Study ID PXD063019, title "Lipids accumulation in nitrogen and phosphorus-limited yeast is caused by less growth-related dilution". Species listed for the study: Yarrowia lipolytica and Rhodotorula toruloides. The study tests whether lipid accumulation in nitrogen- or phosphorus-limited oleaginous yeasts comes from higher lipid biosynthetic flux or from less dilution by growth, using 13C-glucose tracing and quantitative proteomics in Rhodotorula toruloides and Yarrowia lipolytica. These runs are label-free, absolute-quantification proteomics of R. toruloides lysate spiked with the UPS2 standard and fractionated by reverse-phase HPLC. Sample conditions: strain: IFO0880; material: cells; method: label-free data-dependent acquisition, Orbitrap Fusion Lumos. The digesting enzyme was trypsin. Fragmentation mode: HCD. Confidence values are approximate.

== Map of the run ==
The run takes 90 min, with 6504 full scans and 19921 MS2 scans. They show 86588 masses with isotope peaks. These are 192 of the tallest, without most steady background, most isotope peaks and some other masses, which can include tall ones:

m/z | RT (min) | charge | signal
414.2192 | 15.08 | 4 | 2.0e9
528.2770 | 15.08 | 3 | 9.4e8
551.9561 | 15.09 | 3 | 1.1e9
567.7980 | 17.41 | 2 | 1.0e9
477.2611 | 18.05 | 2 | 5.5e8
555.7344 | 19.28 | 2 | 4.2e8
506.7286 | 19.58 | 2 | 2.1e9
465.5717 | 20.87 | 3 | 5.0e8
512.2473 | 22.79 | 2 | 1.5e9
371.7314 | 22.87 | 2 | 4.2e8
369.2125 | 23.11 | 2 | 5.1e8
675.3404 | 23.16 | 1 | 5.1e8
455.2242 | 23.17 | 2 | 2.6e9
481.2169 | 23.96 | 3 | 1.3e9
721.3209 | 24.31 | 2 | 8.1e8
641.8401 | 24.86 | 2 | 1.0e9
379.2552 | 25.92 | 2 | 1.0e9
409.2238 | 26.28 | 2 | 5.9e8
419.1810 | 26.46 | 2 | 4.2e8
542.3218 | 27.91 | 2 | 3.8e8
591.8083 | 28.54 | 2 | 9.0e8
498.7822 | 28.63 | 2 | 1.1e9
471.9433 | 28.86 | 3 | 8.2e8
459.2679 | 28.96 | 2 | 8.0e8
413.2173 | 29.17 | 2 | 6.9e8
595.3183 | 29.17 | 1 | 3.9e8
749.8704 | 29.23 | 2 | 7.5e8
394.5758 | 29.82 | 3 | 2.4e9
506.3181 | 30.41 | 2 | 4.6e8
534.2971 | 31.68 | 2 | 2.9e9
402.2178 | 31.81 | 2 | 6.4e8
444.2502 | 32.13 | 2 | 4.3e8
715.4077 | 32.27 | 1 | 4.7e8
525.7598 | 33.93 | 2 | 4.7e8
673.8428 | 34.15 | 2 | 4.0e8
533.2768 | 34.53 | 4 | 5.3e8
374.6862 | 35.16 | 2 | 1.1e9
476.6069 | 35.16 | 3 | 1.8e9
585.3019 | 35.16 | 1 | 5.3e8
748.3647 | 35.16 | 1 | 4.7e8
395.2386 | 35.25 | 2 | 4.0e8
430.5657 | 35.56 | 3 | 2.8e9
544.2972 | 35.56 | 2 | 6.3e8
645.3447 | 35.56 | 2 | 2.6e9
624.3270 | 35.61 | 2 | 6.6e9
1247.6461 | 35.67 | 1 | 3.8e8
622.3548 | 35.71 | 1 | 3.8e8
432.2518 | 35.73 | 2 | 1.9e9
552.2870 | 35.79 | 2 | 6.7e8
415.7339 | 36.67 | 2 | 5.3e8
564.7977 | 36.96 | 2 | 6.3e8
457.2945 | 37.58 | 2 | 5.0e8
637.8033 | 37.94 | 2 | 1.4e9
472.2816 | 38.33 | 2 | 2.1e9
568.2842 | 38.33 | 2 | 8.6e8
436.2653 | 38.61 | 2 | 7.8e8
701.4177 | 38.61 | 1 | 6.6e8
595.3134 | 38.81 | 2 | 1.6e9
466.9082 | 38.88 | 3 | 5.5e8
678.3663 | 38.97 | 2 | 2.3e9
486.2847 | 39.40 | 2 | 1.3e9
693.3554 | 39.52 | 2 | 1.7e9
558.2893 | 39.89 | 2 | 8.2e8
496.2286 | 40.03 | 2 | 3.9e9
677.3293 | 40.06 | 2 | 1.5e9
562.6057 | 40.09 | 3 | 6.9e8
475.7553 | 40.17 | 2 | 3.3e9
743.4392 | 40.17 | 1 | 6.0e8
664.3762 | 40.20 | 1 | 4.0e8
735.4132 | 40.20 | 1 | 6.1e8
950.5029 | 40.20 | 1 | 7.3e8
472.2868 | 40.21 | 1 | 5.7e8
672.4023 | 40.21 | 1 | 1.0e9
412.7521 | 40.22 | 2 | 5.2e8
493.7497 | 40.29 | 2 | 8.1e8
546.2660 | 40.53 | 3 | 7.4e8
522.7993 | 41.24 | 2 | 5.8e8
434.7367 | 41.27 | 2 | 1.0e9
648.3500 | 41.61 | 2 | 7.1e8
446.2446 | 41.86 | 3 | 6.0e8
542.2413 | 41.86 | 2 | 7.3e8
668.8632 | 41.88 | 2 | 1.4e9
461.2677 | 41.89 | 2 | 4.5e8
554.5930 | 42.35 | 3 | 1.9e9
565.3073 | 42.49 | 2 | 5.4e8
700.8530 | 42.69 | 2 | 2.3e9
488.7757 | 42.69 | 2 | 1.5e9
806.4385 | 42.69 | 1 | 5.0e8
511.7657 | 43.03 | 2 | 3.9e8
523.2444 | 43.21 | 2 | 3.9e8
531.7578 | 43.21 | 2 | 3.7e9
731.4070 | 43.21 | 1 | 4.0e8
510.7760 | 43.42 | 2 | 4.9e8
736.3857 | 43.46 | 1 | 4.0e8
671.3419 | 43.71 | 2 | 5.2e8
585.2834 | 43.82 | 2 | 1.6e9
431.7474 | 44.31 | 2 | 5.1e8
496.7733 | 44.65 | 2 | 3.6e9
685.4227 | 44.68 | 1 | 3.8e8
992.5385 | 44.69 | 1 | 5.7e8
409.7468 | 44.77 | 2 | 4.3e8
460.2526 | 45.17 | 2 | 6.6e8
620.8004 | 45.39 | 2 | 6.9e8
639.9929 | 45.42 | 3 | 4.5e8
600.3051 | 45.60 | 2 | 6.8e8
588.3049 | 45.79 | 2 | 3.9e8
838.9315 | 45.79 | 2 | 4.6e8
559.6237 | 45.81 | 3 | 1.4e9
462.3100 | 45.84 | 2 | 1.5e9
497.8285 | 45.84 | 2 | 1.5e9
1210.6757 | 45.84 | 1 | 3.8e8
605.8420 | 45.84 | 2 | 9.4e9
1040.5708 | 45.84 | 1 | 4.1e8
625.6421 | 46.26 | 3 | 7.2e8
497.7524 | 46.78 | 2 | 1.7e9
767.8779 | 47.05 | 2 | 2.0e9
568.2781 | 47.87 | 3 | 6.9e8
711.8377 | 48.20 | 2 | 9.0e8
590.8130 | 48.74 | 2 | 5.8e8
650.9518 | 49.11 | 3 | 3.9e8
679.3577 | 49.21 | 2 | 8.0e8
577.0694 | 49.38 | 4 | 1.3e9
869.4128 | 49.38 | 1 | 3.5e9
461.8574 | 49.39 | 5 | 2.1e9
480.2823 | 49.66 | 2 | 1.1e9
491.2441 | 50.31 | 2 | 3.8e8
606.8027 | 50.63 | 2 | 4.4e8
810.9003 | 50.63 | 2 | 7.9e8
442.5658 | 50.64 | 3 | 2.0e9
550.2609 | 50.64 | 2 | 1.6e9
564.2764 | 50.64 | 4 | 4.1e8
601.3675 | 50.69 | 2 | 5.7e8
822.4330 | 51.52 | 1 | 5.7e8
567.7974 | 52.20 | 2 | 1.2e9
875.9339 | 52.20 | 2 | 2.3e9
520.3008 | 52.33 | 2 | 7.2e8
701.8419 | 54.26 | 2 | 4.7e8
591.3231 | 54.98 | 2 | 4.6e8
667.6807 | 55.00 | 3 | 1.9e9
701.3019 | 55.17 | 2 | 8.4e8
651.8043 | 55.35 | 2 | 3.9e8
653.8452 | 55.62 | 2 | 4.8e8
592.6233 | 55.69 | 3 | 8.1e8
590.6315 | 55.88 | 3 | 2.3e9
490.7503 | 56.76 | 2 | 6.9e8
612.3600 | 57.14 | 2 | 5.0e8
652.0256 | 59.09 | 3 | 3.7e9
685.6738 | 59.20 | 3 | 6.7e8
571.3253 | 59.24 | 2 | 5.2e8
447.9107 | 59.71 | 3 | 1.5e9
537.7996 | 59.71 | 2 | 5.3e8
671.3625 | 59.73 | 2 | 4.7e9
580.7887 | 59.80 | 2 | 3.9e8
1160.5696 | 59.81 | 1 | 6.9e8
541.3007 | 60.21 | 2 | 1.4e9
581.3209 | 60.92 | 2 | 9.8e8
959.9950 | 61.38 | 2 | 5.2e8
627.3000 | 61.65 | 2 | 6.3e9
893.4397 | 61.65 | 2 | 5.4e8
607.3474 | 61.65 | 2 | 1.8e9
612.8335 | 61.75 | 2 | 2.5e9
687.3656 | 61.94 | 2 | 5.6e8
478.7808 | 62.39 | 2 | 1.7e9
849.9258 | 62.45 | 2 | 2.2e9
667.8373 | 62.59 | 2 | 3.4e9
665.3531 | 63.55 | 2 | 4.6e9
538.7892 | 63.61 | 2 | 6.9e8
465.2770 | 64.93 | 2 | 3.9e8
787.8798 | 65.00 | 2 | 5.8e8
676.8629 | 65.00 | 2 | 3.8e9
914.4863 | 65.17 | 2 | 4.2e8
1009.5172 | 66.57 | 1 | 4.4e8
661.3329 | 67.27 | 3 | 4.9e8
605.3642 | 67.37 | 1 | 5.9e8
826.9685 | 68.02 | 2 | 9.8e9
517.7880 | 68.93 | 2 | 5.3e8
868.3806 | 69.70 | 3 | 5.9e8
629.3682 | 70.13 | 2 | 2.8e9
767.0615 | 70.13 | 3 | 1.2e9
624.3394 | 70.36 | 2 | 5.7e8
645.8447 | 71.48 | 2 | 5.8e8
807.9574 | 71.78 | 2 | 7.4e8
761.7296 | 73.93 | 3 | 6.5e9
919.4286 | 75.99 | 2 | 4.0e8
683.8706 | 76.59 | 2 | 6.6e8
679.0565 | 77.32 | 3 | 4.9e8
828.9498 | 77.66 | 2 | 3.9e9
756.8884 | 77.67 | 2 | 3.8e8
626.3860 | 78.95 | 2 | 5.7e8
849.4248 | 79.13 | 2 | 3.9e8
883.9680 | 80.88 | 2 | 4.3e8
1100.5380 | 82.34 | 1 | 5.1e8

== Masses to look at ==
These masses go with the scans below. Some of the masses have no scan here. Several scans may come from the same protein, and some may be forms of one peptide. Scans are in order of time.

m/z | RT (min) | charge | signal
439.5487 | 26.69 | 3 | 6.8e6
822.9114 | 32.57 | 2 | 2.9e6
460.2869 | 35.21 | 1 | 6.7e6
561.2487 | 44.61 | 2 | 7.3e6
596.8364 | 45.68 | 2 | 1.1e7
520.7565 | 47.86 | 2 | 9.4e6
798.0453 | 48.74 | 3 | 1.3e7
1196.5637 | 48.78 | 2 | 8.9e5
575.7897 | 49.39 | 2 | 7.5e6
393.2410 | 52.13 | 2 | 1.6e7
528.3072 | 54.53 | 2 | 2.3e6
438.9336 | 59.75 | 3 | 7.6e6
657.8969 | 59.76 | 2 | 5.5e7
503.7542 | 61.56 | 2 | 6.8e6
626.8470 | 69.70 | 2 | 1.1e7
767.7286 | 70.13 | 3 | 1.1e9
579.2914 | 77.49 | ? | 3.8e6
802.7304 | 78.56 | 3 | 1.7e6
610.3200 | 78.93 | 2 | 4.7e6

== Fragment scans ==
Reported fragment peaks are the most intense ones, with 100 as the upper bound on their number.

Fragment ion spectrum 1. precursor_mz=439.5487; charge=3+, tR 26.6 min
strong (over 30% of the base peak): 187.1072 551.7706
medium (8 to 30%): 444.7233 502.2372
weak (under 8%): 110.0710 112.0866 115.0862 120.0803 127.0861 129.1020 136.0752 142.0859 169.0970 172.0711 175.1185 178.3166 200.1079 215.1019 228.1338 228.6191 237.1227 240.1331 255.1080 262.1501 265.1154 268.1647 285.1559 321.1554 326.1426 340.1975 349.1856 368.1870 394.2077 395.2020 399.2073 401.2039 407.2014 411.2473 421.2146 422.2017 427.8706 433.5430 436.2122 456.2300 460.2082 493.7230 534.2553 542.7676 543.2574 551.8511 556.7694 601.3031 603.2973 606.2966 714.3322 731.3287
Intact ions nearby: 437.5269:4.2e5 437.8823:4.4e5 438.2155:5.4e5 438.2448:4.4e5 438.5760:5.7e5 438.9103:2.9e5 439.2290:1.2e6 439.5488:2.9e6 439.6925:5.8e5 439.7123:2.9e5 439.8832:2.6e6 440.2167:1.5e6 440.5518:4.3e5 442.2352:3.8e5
Assignments: 175.1185 = y1 +R, 262.1501 = y2 +S, 399.2073 = y3 +H, 200.1079 = y3(2+), 456.2300 = y4 +G, 228.6191 = y4(2+), 603.2973 = y5 +F, 444.7233 = y7(2+) +RE, 502.2372 = y8(2+) +D, 551.7706 = y9(2+) +V, 601.3031 = y10(2+) +V, 401.2039 = y10(3+), 215.1019 = b2 +DV, 714.3322 = b6, 436.2122 = y7-17(2+), 493.7230 = y8-17(2+), 542.7676 = y9-18(2+), 543.2574 = y9-17(2+), 422.2017 = b7-18(2+), 187.1072 = a2, 433.5430 = parent-18(3+), 110.0710 = immonium H, 112.0866 = immonium R-17, 120.0803 = immonium F
Potential peptides:
1. DVVDREFGHSR (prob. 0.99)
From: RHTO0S13e03730g1_1 (RHTO0S_13e03730g, A0A061BAG9)

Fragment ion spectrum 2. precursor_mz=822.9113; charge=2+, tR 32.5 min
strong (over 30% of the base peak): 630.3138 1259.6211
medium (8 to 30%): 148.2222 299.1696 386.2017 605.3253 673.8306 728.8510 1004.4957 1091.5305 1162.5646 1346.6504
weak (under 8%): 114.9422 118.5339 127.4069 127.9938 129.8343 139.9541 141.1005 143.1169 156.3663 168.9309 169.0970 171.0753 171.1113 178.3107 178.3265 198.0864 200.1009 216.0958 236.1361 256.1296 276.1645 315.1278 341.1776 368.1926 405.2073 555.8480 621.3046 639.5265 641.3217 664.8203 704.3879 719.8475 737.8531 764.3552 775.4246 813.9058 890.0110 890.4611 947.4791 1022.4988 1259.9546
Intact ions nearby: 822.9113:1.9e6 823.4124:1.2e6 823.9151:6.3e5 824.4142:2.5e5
Assignments: 276.1645 = y2 +TR, 405.2073 = y3 +E, 605.3253 = y5 +TV, 704.3879 = y6 +V, 775.4246 = y7 +A, 890.4611 = y8 +D, 947.4791 = y9 +G, 1004.4957 = y10 +G, 1091.5305 = y11 +S, 1162.5646 = y12 +A, 1259.6211 = y13 +P, 630.3138 = y13(2+), 1346.6504 = y14 +S, 673.8306 = y14(2+), 737.8531 = y15(2+) +Q, 171.1113 = b2 +VA, 299.1696 = b3 +Q, 386.2017 = b4 +S, 641.3217 = b7 +PAS, 621.3046 = y13-18(2+), 664.8203 = y14-18(2+), 728.8510 = y15-18(2+), 368.1926 = b4-18, 1022.4988 = b12-18, 143.1169 = a2, 813.9058 = parent-18(2+), 141.1005 = int PA-28, 169.0970 = int PA, 198.0864 = int QS-18, 200.1009 = int AQ, 216.0958 = int QS, 256.1296 = int SPA
Potential peptides:
1. VAQSPASGGDAVTVETR (prob. 0.99)
From: BY PROTMAP: gi|342321213|gb|EGU13148.1| Proteophosphoglycan ppg4 [Rhodotorula glutinis ATCC 204091] (FGENESH: predicted gene_12.97, A0A0K3CSB3)

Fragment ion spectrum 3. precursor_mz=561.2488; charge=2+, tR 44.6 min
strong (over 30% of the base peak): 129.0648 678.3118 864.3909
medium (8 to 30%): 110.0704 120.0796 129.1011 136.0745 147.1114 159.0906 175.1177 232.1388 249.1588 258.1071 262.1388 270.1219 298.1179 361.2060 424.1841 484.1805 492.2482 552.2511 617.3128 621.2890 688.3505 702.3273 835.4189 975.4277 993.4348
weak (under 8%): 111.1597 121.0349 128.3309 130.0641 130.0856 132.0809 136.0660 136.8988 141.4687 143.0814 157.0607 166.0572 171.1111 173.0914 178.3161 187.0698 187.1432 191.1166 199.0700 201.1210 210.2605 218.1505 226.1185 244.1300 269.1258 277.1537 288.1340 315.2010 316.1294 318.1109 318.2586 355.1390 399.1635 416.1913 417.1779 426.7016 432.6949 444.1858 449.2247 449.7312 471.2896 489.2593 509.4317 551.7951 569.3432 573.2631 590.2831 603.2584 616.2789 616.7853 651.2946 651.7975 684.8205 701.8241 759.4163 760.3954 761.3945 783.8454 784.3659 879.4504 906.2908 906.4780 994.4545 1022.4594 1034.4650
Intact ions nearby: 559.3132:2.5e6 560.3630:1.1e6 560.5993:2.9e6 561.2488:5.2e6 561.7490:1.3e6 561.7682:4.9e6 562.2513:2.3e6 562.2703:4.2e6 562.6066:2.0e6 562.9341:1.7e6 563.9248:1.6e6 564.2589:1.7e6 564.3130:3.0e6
Assignments: 147.1114 = y1 +K, 262.1388 = y2 +D, 361.2060 = y3 +V, 492.2482 = y4 +M, 621.2890 = y5 +E, 678.3118 = y6 +G, 864.3909 = y7 +W, 432.6949 = y7(2+), 993.4348 = y8 +E, 129.0648 = b2 +GA, 258.1071 = b3 +E, 444.1858 = b4 +W, 129.1011 = y1-18, 130.0856 = y1-17, 244.1300 = y2-18, 424.1841 = y7-17(2+), 975.4277 = y8-18, 416.1913 = a4, 552.2511 = parent-18(2+), 187.0698 = int GE, 288.1340 = int EW-28, 298.1179 = int EW-18, 316.1294 = int EW, 318.1109 = int GEM, 417.1779 = int GEMV, 159.0906 = immonium W
Potential peptides:
1. GAEWGEMVDK (prob. 0.99)
From: JmjC domain-containing protein (FGENESH: predicted gene_5.504, A0A0K3CDV1)

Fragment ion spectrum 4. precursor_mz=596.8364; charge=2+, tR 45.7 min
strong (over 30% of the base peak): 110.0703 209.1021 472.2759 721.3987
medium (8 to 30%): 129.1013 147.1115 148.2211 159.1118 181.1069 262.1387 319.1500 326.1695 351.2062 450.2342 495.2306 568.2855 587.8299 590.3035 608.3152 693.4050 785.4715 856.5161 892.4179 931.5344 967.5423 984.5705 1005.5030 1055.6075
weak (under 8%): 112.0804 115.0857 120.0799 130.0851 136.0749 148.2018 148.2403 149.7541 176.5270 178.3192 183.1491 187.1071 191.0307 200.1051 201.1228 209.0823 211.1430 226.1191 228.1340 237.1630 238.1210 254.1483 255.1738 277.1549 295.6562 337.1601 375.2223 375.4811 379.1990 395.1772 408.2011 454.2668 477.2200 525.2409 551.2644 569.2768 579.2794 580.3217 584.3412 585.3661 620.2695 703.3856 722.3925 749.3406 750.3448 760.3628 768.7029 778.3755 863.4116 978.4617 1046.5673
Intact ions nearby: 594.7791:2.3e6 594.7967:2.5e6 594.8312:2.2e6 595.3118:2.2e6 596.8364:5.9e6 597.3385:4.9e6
Assignments: 147.1115 = y1 +K, 262.1387 = y2 +D, 375.2223 = y3 +L, 472.2759 = y4 +P, 585.3661 = y5 +I, 785.4715 = y7 +SL, 856.5161 = y8 +A, 984.5705 = y9 +Q, 1055.6075 = y10 +A, 209.1021 = b2 +HA, 337.1601 = b3 +Q, 408.2011 = b4 +A, 495.2306 = b5 +S, 608.3152 = b6 +L, 721.3987 = b7 +I, 931.5344 = b9 +PL, 1046.5673 = b10 +D, 129.1013 = y1-18, 130.0851 = y1-17, 454.2668 = y4-18, 967.5423 = y9-17, 319.1500 = b3-18, 477.2200 = b5-18, 590.3035 = b6-18, 295.6562 = b6-18(2+), 703.3856 = b7-18, 181.1069 = a2, 580.3217 = a6, 693.4050 = a7, 587.8299 = parent-18(2+), 183.1491 = int IP-28, 201.1228 = int SL, 211.1430 = int IP, 326.1695 = int PLD, 110.0703 = immonium H
Potential peptides:
1. HAQASLIPLDK (prob. 0.35)
2. HAQASLLPLDK (prob. 0.30)
3. HAQASLIPIDK (prob. 0.30)
The sequence fits with Ile and with Leu.
From: Glutathione S-transferase (FGENESH: predicted gene_1.453, A0A0K3C7D6)

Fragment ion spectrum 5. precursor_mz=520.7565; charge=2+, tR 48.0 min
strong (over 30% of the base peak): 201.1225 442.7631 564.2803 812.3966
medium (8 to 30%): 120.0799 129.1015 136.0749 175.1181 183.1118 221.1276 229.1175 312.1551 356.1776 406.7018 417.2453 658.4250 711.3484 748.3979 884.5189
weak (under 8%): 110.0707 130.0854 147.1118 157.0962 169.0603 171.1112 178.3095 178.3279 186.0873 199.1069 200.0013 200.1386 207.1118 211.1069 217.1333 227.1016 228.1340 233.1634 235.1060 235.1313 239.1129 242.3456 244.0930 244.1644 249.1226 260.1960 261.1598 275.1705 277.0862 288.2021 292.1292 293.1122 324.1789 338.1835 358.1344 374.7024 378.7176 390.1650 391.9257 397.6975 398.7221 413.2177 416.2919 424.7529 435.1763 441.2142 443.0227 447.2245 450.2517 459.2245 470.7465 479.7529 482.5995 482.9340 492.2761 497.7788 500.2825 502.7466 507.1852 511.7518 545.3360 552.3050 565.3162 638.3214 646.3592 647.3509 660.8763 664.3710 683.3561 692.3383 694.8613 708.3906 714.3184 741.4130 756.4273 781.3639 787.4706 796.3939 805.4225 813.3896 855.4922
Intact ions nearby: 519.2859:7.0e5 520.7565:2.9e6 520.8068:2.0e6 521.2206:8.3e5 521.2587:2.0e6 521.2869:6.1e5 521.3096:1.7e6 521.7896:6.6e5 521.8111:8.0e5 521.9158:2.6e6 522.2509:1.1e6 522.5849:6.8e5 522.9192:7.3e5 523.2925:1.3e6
Assignments: 175.1181 = y1 +R, 288.2021 = y2 +L, 417.2453 = y3 +E, 564.2803 = y4 +M[Oxidation], 711.3484 = y5 +F, 356.1776 = y5(2+), 812.3966 = y6 +T, 406.7018 = y6(2+), 229.1175 = b2 +EV, 500.2825 = y4-64, 647.3509 = y5-64, 324.1789 = y5-64(2+), 748.3979 = y6-64, 374.7024 = y6-64(2+), 397.6975 = y6-18(2+), 211.1069 = b2-18, 312.1551 = b3-18, 459.2245 = b4-18, 201.1225 = a2, 511.7518 = parent-18(2+), 120.0799 = immonium F
Potential peptides:
1. EVTFM[Oxidation]ELR (prob. 0.95)
From: Glutathione S-transferase (FGENESH: predicted gene_1.453, A0A0K3C7D6)

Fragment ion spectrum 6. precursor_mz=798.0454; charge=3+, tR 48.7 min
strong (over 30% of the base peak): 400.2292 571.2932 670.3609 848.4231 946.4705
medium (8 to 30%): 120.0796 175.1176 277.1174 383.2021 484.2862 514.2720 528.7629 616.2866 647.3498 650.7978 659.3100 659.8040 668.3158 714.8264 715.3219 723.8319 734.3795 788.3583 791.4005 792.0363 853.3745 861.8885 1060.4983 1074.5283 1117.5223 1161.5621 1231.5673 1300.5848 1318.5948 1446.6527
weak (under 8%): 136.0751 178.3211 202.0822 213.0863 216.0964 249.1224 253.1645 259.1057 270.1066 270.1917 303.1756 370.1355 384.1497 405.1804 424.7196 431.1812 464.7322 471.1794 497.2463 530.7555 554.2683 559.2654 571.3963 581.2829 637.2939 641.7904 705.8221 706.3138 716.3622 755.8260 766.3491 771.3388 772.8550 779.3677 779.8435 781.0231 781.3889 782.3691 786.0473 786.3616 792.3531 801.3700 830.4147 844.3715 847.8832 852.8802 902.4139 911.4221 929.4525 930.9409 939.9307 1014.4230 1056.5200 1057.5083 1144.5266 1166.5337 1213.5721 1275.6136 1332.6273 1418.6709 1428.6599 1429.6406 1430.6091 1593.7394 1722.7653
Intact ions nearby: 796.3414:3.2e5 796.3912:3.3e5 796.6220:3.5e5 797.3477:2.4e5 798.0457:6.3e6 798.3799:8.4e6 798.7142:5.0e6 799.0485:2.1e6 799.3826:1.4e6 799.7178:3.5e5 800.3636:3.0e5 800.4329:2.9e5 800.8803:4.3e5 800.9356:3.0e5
Assignments: 175.1176 = y1 +R, 303.1756 = y2 +Q, 400.2292 = y3 +P, 514.2720 = y4 +N, 571.2932 = y5 +G, 670.3609 = y6 +V, 946.4705 = y8 +FE, 1074.5283 = y9 +Q, 1161.5621 = y10 +S, 581.2829 = y10(2+), 1275.6136 = y11 +N, 1332.6273 = y12 +G, 772.8550 = y14(2+) +PD, 801.3700 = y15(2+) +G, 270.1917 = b2 +LR, 484.2862 = b4 +VD, 647.3498 = b5 +Y, 734.3795 = b6 +S, 791.4005 = b7 +G, 848.4231 = b8 +G, 424.7196 = b8(2+), 1060.4983 = b10 +PD, 530.7555 = b10(2+), 1117.5223 = b11 +G, 559.2654 = b11(2+), 1231.5673 = b12 +N, 616.2866 = b12(2+), 1318.5948 = b13 +S, 659.8040 = b13(2+), 1446.6527 = b14 +Q, 723.8319 = b14(2+), 1722.7653 = b16 +FE, 861.8885 = b16(2+), 911.4221 = b17(2+) +V, 939.9307 = b18(2+) +G, 383.2021 = y3-17, 497.2463 = y4-17, 554.2683 = y5-17, 781.3889 = y7-18, 782.3691 = y7-17, 929.4525 = y8-17, 1056.5200 = y9-18, 1057.5083 = y9-17, 528.7629 = y9-18(2+), 1144.5266 = y10-17, 792.3531 = y15-18(2+), 253.1645 = b2-17, 830.4147 = b8-18, 464.7322 = b9-17(2+), 1300.5848 = b13-18, 650.7978 = b13-18(2+), 1429.6406 = b14-17, 714.8264 = b14-18(2+), 715.3219 = b14-17(2+), 788.3583 = b15-18(2+), 852.8802 = b16-18(2+), 853.3745 = b16-17(2+), 902.4139 = b17-18(2+), 792.0363 = parent-18(3+), 202.0822 = int NS, 213.0863 = int PD, 216.0964 = int SQ, 249.1224 = int FE-28, 259.1057 = int FE-18, 270.1066 = int GPD, 277.1174 = int FE, 384.1497 = int PDGN, 471.1794 = int PDGNS, 120.0796 = immonium F, 136.0751 = immonium Y
Potential peptides:
1. LRVDYSGGPDGNSQFEVGNPQR (prob. 0.99)
From: Double-strand break repair protein (FGENESH: predicted gene_8.427, A0A0K3CNF6)

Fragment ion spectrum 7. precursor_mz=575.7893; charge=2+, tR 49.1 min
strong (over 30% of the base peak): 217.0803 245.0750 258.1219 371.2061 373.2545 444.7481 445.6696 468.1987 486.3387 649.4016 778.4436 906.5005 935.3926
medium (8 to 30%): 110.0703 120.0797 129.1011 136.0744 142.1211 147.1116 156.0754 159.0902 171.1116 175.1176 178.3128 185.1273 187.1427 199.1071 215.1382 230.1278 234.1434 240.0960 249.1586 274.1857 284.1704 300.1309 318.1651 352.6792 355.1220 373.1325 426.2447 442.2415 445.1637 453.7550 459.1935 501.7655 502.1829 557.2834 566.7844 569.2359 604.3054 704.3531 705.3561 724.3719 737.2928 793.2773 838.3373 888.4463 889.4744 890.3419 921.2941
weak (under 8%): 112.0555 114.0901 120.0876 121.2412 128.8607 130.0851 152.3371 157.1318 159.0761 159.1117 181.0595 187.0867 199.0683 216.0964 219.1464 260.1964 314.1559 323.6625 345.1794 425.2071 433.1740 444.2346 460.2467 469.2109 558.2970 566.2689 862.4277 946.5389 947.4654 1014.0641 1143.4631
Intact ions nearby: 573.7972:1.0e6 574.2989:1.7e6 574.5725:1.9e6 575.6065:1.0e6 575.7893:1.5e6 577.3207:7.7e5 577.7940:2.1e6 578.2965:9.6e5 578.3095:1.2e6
Assignments: 175.1176 = y1 +R, 274.1857 = y2 +V, 373.2545 = y3 +V, 486.3387 = y4 +I, 649.4016 = y5 +Y, 778.4436 = y6 +E, 906.5005 = y7 +Q, 453.7550 = y7(2+), 245.0750 = b2 +DE, 373.1325 = b3 +Q, 889.4744 = y7-17, 444.7481 = y7-18(2+), 355.1220 = b3-18, 217.0803 = a2, 566.7844 = parent-18(2+), 136.0744 = immonium Y
Potential peptides:
1. DEQEYIVVR (prob. 0.99)
From: RHTO0S14e00892g1_1 (RHTO0S_14e00892g, A0A061BBB2)

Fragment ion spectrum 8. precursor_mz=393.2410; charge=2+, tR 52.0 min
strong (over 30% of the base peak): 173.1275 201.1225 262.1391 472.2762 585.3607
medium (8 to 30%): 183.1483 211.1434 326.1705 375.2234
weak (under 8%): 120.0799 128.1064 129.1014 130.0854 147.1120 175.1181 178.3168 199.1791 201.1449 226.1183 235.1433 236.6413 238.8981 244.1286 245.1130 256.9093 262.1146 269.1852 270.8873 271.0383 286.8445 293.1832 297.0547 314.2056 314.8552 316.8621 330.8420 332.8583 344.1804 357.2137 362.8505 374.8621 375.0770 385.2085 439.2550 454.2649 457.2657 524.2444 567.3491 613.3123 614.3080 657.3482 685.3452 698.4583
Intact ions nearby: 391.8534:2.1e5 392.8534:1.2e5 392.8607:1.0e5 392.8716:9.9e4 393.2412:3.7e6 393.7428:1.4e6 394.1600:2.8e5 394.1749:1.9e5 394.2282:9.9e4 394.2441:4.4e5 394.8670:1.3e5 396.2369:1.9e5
Assignments: 147.1120 = y1 +K, 262.1391 = y2 +D, 375.2234 = y3 +L, 472.2762 = y4 +P, 236.6413 = y4(2+), 585.3607 = y5 +I, 293.1832 = y5(2+), 201.1225 = b2 +SL, 314.2056 = b3 +I, 129.1014 = y1-18, 130.0854 = y1-17, 244.1286 = y2-18, 245.1130 = y2-17, 357.2137 = y3-18, 454.2649 = y4-18, 567.3491 = y5-18, 173.1275 = a2, 183.1483 = int IP-28, 211.1434 = int IP, 326.1705 = int PLD, 439.2550 = int IPLD
Potential peptides:
1. SLIPLDK (prob. 0.35)
2. SLLPLDK (prob. 0.30)
3. SLIPIDK (prob. 0.30)
The sequence fits with Ile and with Leu.
From: Glutathione S-transferase (FGENESH: predicted gene_1.453, A0A0K3C7D6)

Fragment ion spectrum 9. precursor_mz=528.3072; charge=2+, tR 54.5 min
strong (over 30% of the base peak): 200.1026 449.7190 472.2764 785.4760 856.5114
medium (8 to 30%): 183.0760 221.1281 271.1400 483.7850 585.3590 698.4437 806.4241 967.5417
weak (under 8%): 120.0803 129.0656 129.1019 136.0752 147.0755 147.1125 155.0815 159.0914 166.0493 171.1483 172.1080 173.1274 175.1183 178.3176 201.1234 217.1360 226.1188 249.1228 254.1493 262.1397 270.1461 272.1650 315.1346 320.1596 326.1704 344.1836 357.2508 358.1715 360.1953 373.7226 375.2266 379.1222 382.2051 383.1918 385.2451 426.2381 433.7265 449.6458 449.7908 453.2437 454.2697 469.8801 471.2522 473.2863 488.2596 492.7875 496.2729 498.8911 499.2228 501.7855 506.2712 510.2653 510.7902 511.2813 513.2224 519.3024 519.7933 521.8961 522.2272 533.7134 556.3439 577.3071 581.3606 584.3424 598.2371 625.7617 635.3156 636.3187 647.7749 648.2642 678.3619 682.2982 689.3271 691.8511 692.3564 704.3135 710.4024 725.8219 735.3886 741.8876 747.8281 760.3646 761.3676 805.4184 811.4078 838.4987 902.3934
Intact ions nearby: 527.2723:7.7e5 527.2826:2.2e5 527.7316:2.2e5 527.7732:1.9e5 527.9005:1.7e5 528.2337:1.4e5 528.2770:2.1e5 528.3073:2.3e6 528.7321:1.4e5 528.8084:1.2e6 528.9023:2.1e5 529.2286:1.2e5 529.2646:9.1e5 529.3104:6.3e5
Assignments: 147.1125 = y1 +K, 262.1397 = y2 +D, 375.2266 = y3 +L, 472.2764 = y4 +P, 585.3590 = y5 +I, 698.4437 = y6 +L, 785.4760 = y7 +S, 856.5114 = y8 +A, 492.7875 = y9(2+) +Q, 200.1026 = b2 +AQ, 271.1400 = b3 +A, 358.1715 = b4 +S, 471.2522 = b5 +L, 584.3424 = b6 +I, 129.1019 = y1-18, 454.2697 = y4-18, 838.4987 = y8-18, 967.5417 = y9-17, 483.7850 = y9-18(2+), 183.0760 = b2-17, 453.2437 = b5-18, 172.1080 = a2, 556.3439 = a6, 519.3024 = parent-18(2+), 519.7933 = parent-17(2+), 173.1274 = int SL-28, 201.1234 = int SL, 326.1704 = int PLD, 385.2451 = int ASLI
Potential peptides:
1. AQASLIPLDK (prob. 0.35)
2. AQASLLPLDK (prob. 0.30)
3. AQASLIPIDK (prob. 0.30)
The sequence fits with Ile and with Leu.
From: Glutathione S-transferase (FGENESH: predicted gene_1.453, A0A0K3C7D6)

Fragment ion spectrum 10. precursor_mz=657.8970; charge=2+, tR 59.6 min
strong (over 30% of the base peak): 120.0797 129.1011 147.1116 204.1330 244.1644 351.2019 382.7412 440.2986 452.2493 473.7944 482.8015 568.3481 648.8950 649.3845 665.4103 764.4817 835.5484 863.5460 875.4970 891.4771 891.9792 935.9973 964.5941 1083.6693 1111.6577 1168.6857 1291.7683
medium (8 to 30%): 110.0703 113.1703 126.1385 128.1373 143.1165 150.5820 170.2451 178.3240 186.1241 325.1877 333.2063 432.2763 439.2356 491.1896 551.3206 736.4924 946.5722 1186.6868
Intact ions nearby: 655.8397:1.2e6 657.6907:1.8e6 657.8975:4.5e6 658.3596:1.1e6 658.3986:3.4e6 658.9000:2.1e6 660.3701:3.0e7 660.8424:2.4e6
Assignments: 147.1116 = y1 +K, 204.1330 = y2 +G, 351.2019 = y3 +F, 452.2493 = y4 +T, 551.3206 = y5 +V, 875.4970 = y8 +PQV, 440.2986 = b4, 665.4103 = b6 +PQ, 333.2063 = b6(2+), 764.4817 = b7 +V, 382.7412 = b7(2+), 863.5460 = b8 +V, 432.2763 = b8(2+), 964.5941 = b9 +T, 482.8015 = b9(2+), 1111.6577 = b10 +F, 1168.6857 = b11 +G, 129.1011 = y1-18, 186.1241 = y2-18, 946.5722 = b9-18, 473.7944 = b9-18(2+), 835.5484 = a8, 1083.6693 = a10, 648.8950 = parent-18(2+), 649.3845 = parent-17(2+), 325.1877 = int VPQ, 120.0797 = immonium F
Potential peptides:
1. RLAVPQVVTFGK (prob. 0.99)
From: Protein HIR (FGENESH: predicted gene_6.533, A0A0K3CGS3)

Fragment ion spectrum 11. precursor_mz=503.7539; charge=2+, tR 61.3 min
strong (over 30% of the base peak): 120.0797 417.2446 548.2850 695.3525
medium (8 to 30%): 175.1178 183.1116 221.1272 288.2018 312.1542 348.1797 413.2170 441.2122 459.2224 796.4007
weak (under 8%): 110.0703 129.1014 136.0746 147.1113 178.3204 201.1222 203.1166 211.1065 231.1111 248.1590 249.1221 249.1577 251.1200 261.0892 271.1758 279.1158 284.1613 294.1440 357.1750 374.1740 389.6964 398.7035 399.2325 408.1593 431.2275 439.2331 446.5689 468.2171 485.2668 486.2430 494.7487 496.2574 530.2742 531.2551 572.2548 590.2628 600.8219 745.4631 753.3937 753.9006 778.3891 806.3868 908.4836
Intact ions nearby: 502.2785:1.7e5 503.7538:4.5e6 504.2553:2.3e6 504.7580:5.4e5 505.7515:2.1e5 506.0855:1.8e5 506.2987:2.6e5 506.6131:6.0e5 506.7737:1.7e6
Compared with scan 5, the neutral mass is about 34.01 Da lighter. Shared peaks include scan 5's y1, y2 and y3.
Assignments: 175.1178 = y1 +R, 288.2018 = y2 +L, 417.2446 = y3 +E, 548.2850 = y4 +M, 695.3525 = y5 +F, 348.1797 = y5(2+), 796.4007 = y6 +T, 398.7035 = y6(2+), 211.1065 = b2 +[Glu->pyro-Glu]-EV, 312.1542 = b3 +T, 459.2224 = b4 +F, 590.2628 = b5 +M, 271.1758 = y2-17, 399.2325 = y3-18, 530.2742 = y4-18, 531.2551 = y4-17, 778.3891 = y6-18, 389.6964 = y6-18(2+), 439.2331 = y7-18(2+), 294.1440 = b3-18, 441.2122 = b4-18, 572.2548 = b5-18, 183.1116 = a2, 284.1613 = a3, 431.2275 = a4, 494.7487 = parent-18(2+), 201.1222 = int VT, 221.1272 = int TF-28, 231.1111 = int TF-18, 249.1221 = int TF, 251.1200 = int FM-28, 261.0892 = int ME, 279.1158 = int FM, 374.1740 = int MEL, 408.1593 = int FME, 120.0797 = immonium F
Potential peptides:
1. [Glu->pyro-Glu]-EVTFMELR (prob. 0.75)
From: Glutathione S-transferase (FGENESH: predicted gene_1.453, A0A0K3C7D6), if the peptide is right

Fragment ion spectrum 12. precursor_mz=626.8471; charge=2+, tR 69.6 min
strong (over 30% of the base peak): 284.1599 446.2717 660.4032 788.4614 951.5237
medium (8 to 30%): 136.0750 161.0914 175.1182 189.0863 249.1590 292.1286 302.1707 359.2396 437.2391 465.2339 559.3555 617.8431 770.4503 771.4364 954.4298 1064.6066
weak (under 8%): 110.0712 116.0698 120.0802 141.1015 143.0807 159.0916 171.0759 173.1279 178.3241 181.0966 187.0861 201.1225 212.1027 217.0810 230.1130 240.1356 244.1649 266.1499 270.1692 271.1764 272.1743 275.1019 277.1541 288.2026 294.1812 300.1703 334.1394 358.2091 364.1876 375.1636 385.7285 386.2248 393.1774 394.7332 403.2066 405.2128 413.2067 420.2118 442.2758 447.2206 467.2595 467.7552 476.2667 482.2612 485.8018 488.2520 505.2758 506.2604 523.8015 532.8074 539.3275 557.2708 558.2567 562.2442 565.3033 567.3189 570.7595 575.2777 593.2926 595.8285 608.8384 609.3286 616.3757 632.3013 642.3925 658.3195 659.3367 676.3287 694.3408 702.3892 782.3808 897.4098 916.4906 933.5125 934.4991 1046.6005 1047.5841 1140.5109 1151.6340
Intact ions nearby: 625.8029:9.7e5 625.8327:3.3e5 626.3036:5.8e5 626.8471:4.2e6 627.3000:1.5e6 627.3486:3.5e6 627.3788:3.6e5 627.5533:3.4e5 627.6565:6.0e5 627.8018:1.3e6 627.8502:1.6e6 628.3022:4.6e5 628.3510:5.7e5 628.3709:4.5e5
Assignments: 175.1182 = y1 +R, 288.2026 = y2 +L, 359.2396 = y3 +A, 446.2717 = y4 +S, 559.3555 = y5 +I, 660.4032 = y6 +T, 788.4614 = y7 +Q, 394.7332 = y7(2+), 951.5237 = y8 +Y, 476.2667 = y8(2+), 1064.6066 = y9 +L, 532.8074 = y9(2+), 1151.6340 = y10 +S, 189.0863 = b2 +TS, 302.1707 = b3 +L, 465.2339 = b4 +Y, 593.2926 = b5 +Q, 694.3408 = b6 +T, 271.1764 = y2-17, 642.3925 = y6-18, 770.4503 = y7-18, 771.4364 = y7-17, 385.7285 = y7-18(2+), 386.2248 = y7-17(2+), 933.5125 = y8-18, 934.4991 = y8-17, 467.2595 = y8-18(2+), 467.7552 = y8-17(2+), 1046.6005 = y9-18, 1047.5841 = y9-17, 523.8015 = y9-18(2+), 567.3189 = y10-18(2+), 171.0759 = b2-18, 284.1599 = b3-18, 447.2206 = b4-18, 575.2777 = b5-18, 676.3287 = b6-18, 161.0914 = a2, 437.2391 = a4, 617.8431 = parent-18(2+), 173.1279 = int SL-28, 201.1225 = int SL, 212.1027 = int QT-18, 230.1130 = int QT, 249.1590 = int LY-28, 277.1541 = int LY, 292.1286 = int YQ, 364.1876 = int SLY, 375.1636 = int YQT-18, 393.1774 = int YQT, 405.2128 = int LYQ, 506.2604 = int LYQT, 136.0750 = immonium Y
Potential peptides:
1. TSLYQTISALR (prob. 0.99)
From: Double-strand break repair protein (FGENESH: predicted gene_8.427, A0A0K3CNF6)
Apparently also in the isolation window: LWGDNYFNPK, charge 2, m/z 627.30; its peaks: 244.1649 = y2, 300.1703 = b2, 358.2091 = y3, 505.2758 = y4, 782.3808 = y6, 897.4098 = y7, 954.4298 = y8, 1140.5109 = y9

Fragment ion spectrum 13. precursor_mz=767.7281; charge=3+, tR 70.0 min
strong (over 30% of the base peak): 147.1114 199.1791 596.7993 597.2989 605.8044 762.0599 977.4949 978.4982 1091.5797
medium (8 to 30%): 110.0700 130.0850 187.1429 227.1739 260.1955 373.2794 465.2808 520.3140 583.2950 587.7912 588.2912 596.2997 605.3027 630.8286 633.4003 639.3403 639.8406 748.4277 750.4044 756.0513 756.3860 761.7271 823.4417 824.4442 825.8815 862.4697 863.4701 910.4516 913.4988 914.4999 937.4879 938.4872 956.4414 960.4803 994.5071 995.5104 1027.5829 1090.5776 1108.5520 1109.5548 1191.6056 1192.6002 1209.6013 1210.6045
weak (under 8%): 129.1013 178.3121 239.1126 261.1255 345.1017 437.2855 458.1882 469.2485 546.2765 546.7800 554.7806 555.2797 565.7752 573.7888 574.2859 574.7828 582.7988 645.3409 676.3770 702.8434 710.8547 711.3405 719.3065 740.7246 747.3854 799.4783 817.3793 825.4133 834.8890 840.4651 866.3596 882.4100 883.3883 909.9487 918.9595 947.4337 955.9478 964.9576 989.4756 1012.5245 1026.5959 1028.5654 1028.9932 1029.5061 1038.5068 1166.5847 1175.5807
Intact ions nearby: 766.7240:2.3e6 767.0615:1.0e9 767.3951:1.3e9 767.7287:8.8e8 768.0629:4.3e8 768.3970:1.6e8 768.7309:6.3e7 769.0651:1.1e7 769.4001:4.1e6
Assignments: no assignments
Potential peptides: unassigned
Several fragments fit a peptide of similar m/z: IITHPNFNGNTLDNDIM[Oxidation]LIK, charge 3, m/z 767.06; its peaks: 147.1114 = y1, 227.1739 = b2, 260.1955 = y2, 373.2794 = y3, 465.2808 = b4, 520.3140 = y4, 633.4003 = y5, 676.3770 = b6, 748.4277 = y6, 823.4417 = b7, 862.4697 = y7, 937.4879 = b8, 977.4949 = y8, 994.5071 = b9, 1090.5776 = y9, 1108.5520 = b10, 1209.6013 = b11

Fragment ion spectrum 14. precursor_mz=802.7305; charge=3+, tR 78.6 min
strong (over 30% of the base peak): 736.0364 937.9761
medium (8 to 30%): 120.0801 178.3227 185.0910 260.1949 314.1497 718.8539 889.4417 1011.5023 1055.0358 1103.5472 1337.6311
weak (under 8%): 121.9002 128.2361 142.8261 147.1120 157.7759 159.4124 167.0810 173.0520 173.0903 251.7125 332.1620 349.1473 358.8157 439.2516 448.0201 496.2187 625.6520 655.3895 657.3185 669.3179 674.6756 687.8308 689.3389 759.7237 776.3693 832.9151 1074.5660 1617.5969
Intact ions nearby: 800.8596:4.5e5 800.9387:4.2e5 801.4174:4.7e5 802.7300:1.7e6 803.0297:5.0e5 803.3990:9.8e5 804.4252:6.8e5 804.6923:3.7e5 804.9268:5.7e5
Assignments: 147.1120 = y1 +K, 260.1949 = y2 +L, 1337.6311 = y11, 669.3179 = y11(2+), 718.8539 = y12(2+) +V, 776.3693 = y13(2+) +D, 832.9151 = y14(2+) +I, 889.4417 = y15(2+) +L, 937.9761 = y16(2+) +P, 1011.5023 = y17(2+) +F, 1055.0358 = y18(2+) +S, 1103.5472 = y19(2+) +P, 736.0364 = y19(3+), 173.0903 = a2, 167.0810 = int PS-18, 185.0910 = int PS, 314.1497 = int PSF-18, 332.1620 = int PSF, 439.2516 = int PLID, 120.0801 = immonium F
Potential peptides:
1. EAPSFPLIDVPDHQLNEEDLK (prob. 0.99)
From: BY PROTMAP: gi|342319585|gb|EGU11532.1| putative Chromatin remodeling complex subunit Arp5 [Rhodotorula glutinis ATCC 204091] (FGENESH: predicted gene_6.52, A0A0K3CC32)

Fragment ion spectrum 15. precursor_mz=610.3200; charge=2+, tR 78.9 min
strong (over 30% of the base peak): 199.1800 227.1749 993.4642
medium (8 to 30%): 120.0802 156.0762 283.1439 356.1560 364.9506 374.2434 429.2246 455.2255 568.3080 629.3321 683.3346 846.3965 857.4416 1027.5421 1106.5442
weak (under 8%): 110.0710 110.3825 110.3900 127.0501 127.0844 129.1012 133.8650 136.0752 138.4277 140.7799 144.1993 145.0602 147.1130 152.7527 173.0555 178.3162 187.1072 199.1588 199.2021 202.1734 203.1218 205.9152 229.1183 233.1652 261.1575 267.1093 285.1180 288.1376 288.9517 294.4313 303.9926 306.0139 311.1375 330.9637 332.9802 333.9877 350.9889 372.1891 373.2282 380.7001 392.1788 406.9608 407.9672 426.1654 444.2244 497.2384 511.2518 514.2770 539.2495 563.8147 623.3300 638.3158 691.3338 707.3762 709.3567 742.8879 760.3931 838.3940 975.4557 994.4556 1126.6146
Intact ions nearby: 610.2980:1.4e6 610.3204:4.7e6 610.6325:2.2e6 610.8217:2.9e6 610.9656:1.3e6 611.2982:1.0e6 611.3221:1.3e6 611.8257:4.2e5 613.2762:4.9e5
Assignments: 156.0762 = y1 +H, 285.1180 = y2 +E, 356.1560 = y3 +A, 455.2255 = y4 +V, 568.3080 = y5 +L, 683.3346 = y6 +D, 846.3965 = y7 +Y, 993.4642 = y8 +F, 497.2384 = y8(2+), 1106.5442 = y9 +I, 227.1749 = b2 +II, 374.2434 = b3 +F, 267.1093 = y2-18, 975.4557 = y8-18, 199.1800 = a2, 229.1183 = int DL, 233.1652 = int IF-28, 261.1575 = int IF, 283.1439 = int FY-28, 311.1375 = int FY, 392.1788 = int YDL, 426.1654 = int FYD, 539.2495 = int IFYD, 110.0710 = immonium H, 120.0802 = immonium F, 136.0752 = immonium Y
Potential peptides:
1. IIFYDLVAEH (prob. 0.99)
From: Glutathione S-transferase (FGENESH: predicted gene_1.453, A0A0K3C7D6)

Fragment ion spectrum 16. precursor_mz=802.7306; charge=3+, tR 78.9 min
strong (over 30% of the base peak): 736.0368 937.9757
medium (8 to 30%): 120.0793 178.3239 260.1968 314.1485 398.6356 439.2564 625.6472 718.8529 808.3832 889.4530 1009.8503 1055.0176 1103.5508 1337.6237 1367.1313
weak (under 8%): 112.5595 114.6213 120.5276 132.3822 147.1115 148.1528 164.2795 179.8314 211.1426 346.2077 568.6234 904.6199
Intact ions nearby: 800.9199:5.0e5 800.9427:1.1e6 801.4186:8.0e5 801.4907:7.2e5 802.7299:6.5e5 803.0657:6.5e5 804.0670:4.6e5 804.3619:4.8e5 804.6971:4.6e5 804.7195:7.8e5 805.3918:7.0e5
The same precursor as scan 14 and at about the same time. The peaks in common include that scan's y2, y11, y12(2+), y15(2+), y16(2+), y18(2+), y19(2+) and y19(3+).
Assignments: 147.1115 = y1 +K, 260.1968 = y2 +L, 1337.6237 = y11, 718.8529 = y12(2+) +V, 889.4530 = y15(2+) +LID, 937.9757 = y16(2+) +P, 1055.0176 = y18(2+) +SF, 1103.5508 = y19(2+) +P, 736.0368 = y19(3+), 211.1426 = int PL, 439.2564 = int PLID, 120.0793 = immonium F
Potential peptides:
1. EAPSFPLIDVPDHQLNEEDLK (prob. 0.90)
From: BY PROTMAP: gi|342319585|gb|EGU11532.1| putative Chromatin remodeling complex subunit Arp5 [Rhodotorula glutinis ATCC 204091] (FGENESH: predicted gene_6.52, A0A0K3CC32)

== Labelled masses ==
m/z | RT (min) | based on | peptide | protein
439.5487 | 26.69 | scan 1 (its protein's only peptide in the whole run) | DVVDREFGHSR | RHTO0S13e03730g1_1 (A0A061BAG9) (rests on one peptide)
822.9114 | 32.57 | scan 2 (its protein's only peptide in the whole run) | VAQSPASGGDAVTVETR | BY PROTMAP: gi|342321213|gb|EGU13148.1| Proteophosphoglycan ppg4 [Rhodotorula glutinis ATCC 204091] (A0A0K3CSB3) (rests on one peptide)
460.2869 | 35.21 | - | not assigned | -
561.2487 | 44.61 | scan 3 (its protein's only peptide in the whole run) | GAEWGEMVDK | JmjC domain-containing protein (A0A0K3CDV1) (rests on one peptide)
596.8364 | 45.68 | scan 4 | HAQASLIPLDK (I or L uncertain) | Glutathione S-transferase (A0A0K3C7D6)
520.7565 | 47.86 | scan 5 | EVTFM[Oxidation]ELR | Glutathione S-transferase (A0A0K3C7D6)
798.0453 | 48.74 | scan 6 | LRVDYSGGPDGNSQFEVGNPQR | Double-strand break repair protein (A0A0K3CNF6)
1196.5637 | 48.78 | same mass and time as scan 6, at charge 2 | LRVDYSGGPDGNSQFEVGNPQR | Double-strand break repair protein (A0A0K3CNF6)
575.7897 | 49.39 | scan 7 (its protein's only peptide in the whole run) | DEQEYIVVR | RHTO0S14e00892g1_1 (A0A061BBB2) (rests on one peptide)
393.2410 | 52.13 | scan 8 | SLIPLDK (I or L uncertain) | Glutathione S-transferase (A0A0K3C7D6)
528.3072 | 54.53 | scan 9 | AQASLIPLDK (I or L uncertain) | Glutathione S-transferase (A0A0K3C7D6)
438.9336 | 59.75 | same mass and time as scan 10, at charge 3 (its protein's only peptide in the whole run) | RLAVPQVVTFGK | Protein HIR (A0A0K3CGS3) (rests on one peptide)
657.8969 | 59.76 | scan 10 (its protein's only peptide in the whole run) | RLAVPQVVTFGK | Protein HIR (A0A0K3CGS3) (rests on one peptide)
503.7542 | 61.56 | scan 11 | [Glu->pyro-Glu]-EVTFMELR (uncertain) | Glutathione S-transferase (A0A0K3C7D6), if the peptide is right
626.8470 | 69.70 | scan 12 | TSLYQTISALR | Double-strand break repair protein (A0A0K3CNF6)
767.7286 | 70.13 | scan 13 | not assigned | -
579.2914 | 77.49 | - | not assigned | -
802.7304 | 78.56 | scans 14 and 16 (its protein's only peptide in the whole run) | EAPSFPLIDVPDHQLNEEDLK | BY PROTMAP: gi|342319585|gb|EGU11532.1| putative Chromatin remodeling complex subunit Arp5 [Rhodotorula glutinis ATCC 204091] (A0A0K3CC32) (rests on one peptide)
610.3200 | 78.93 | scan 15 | IIFYDLVAEH | Glutathione S-transferase (A0A0K3C7D6)

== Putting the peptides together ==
- Scans 4, 5, 8, 9 and 15: 5 peptides of Glutathione S-transferase (FGENESH: predicted gene_1.453, A0A0K3C7D6). These scans cover residues 6-15, 42-49 and 184-194 of its 267 residues. Scan 11 may belong here too.
- Scans 6 and 12: 2 peptides of Double-strand break repair protein (FGENESH: predicted gene_8.427, A0A0K3CNF6). These scans cover residues 85-95 and 404-425 of its 743 residues.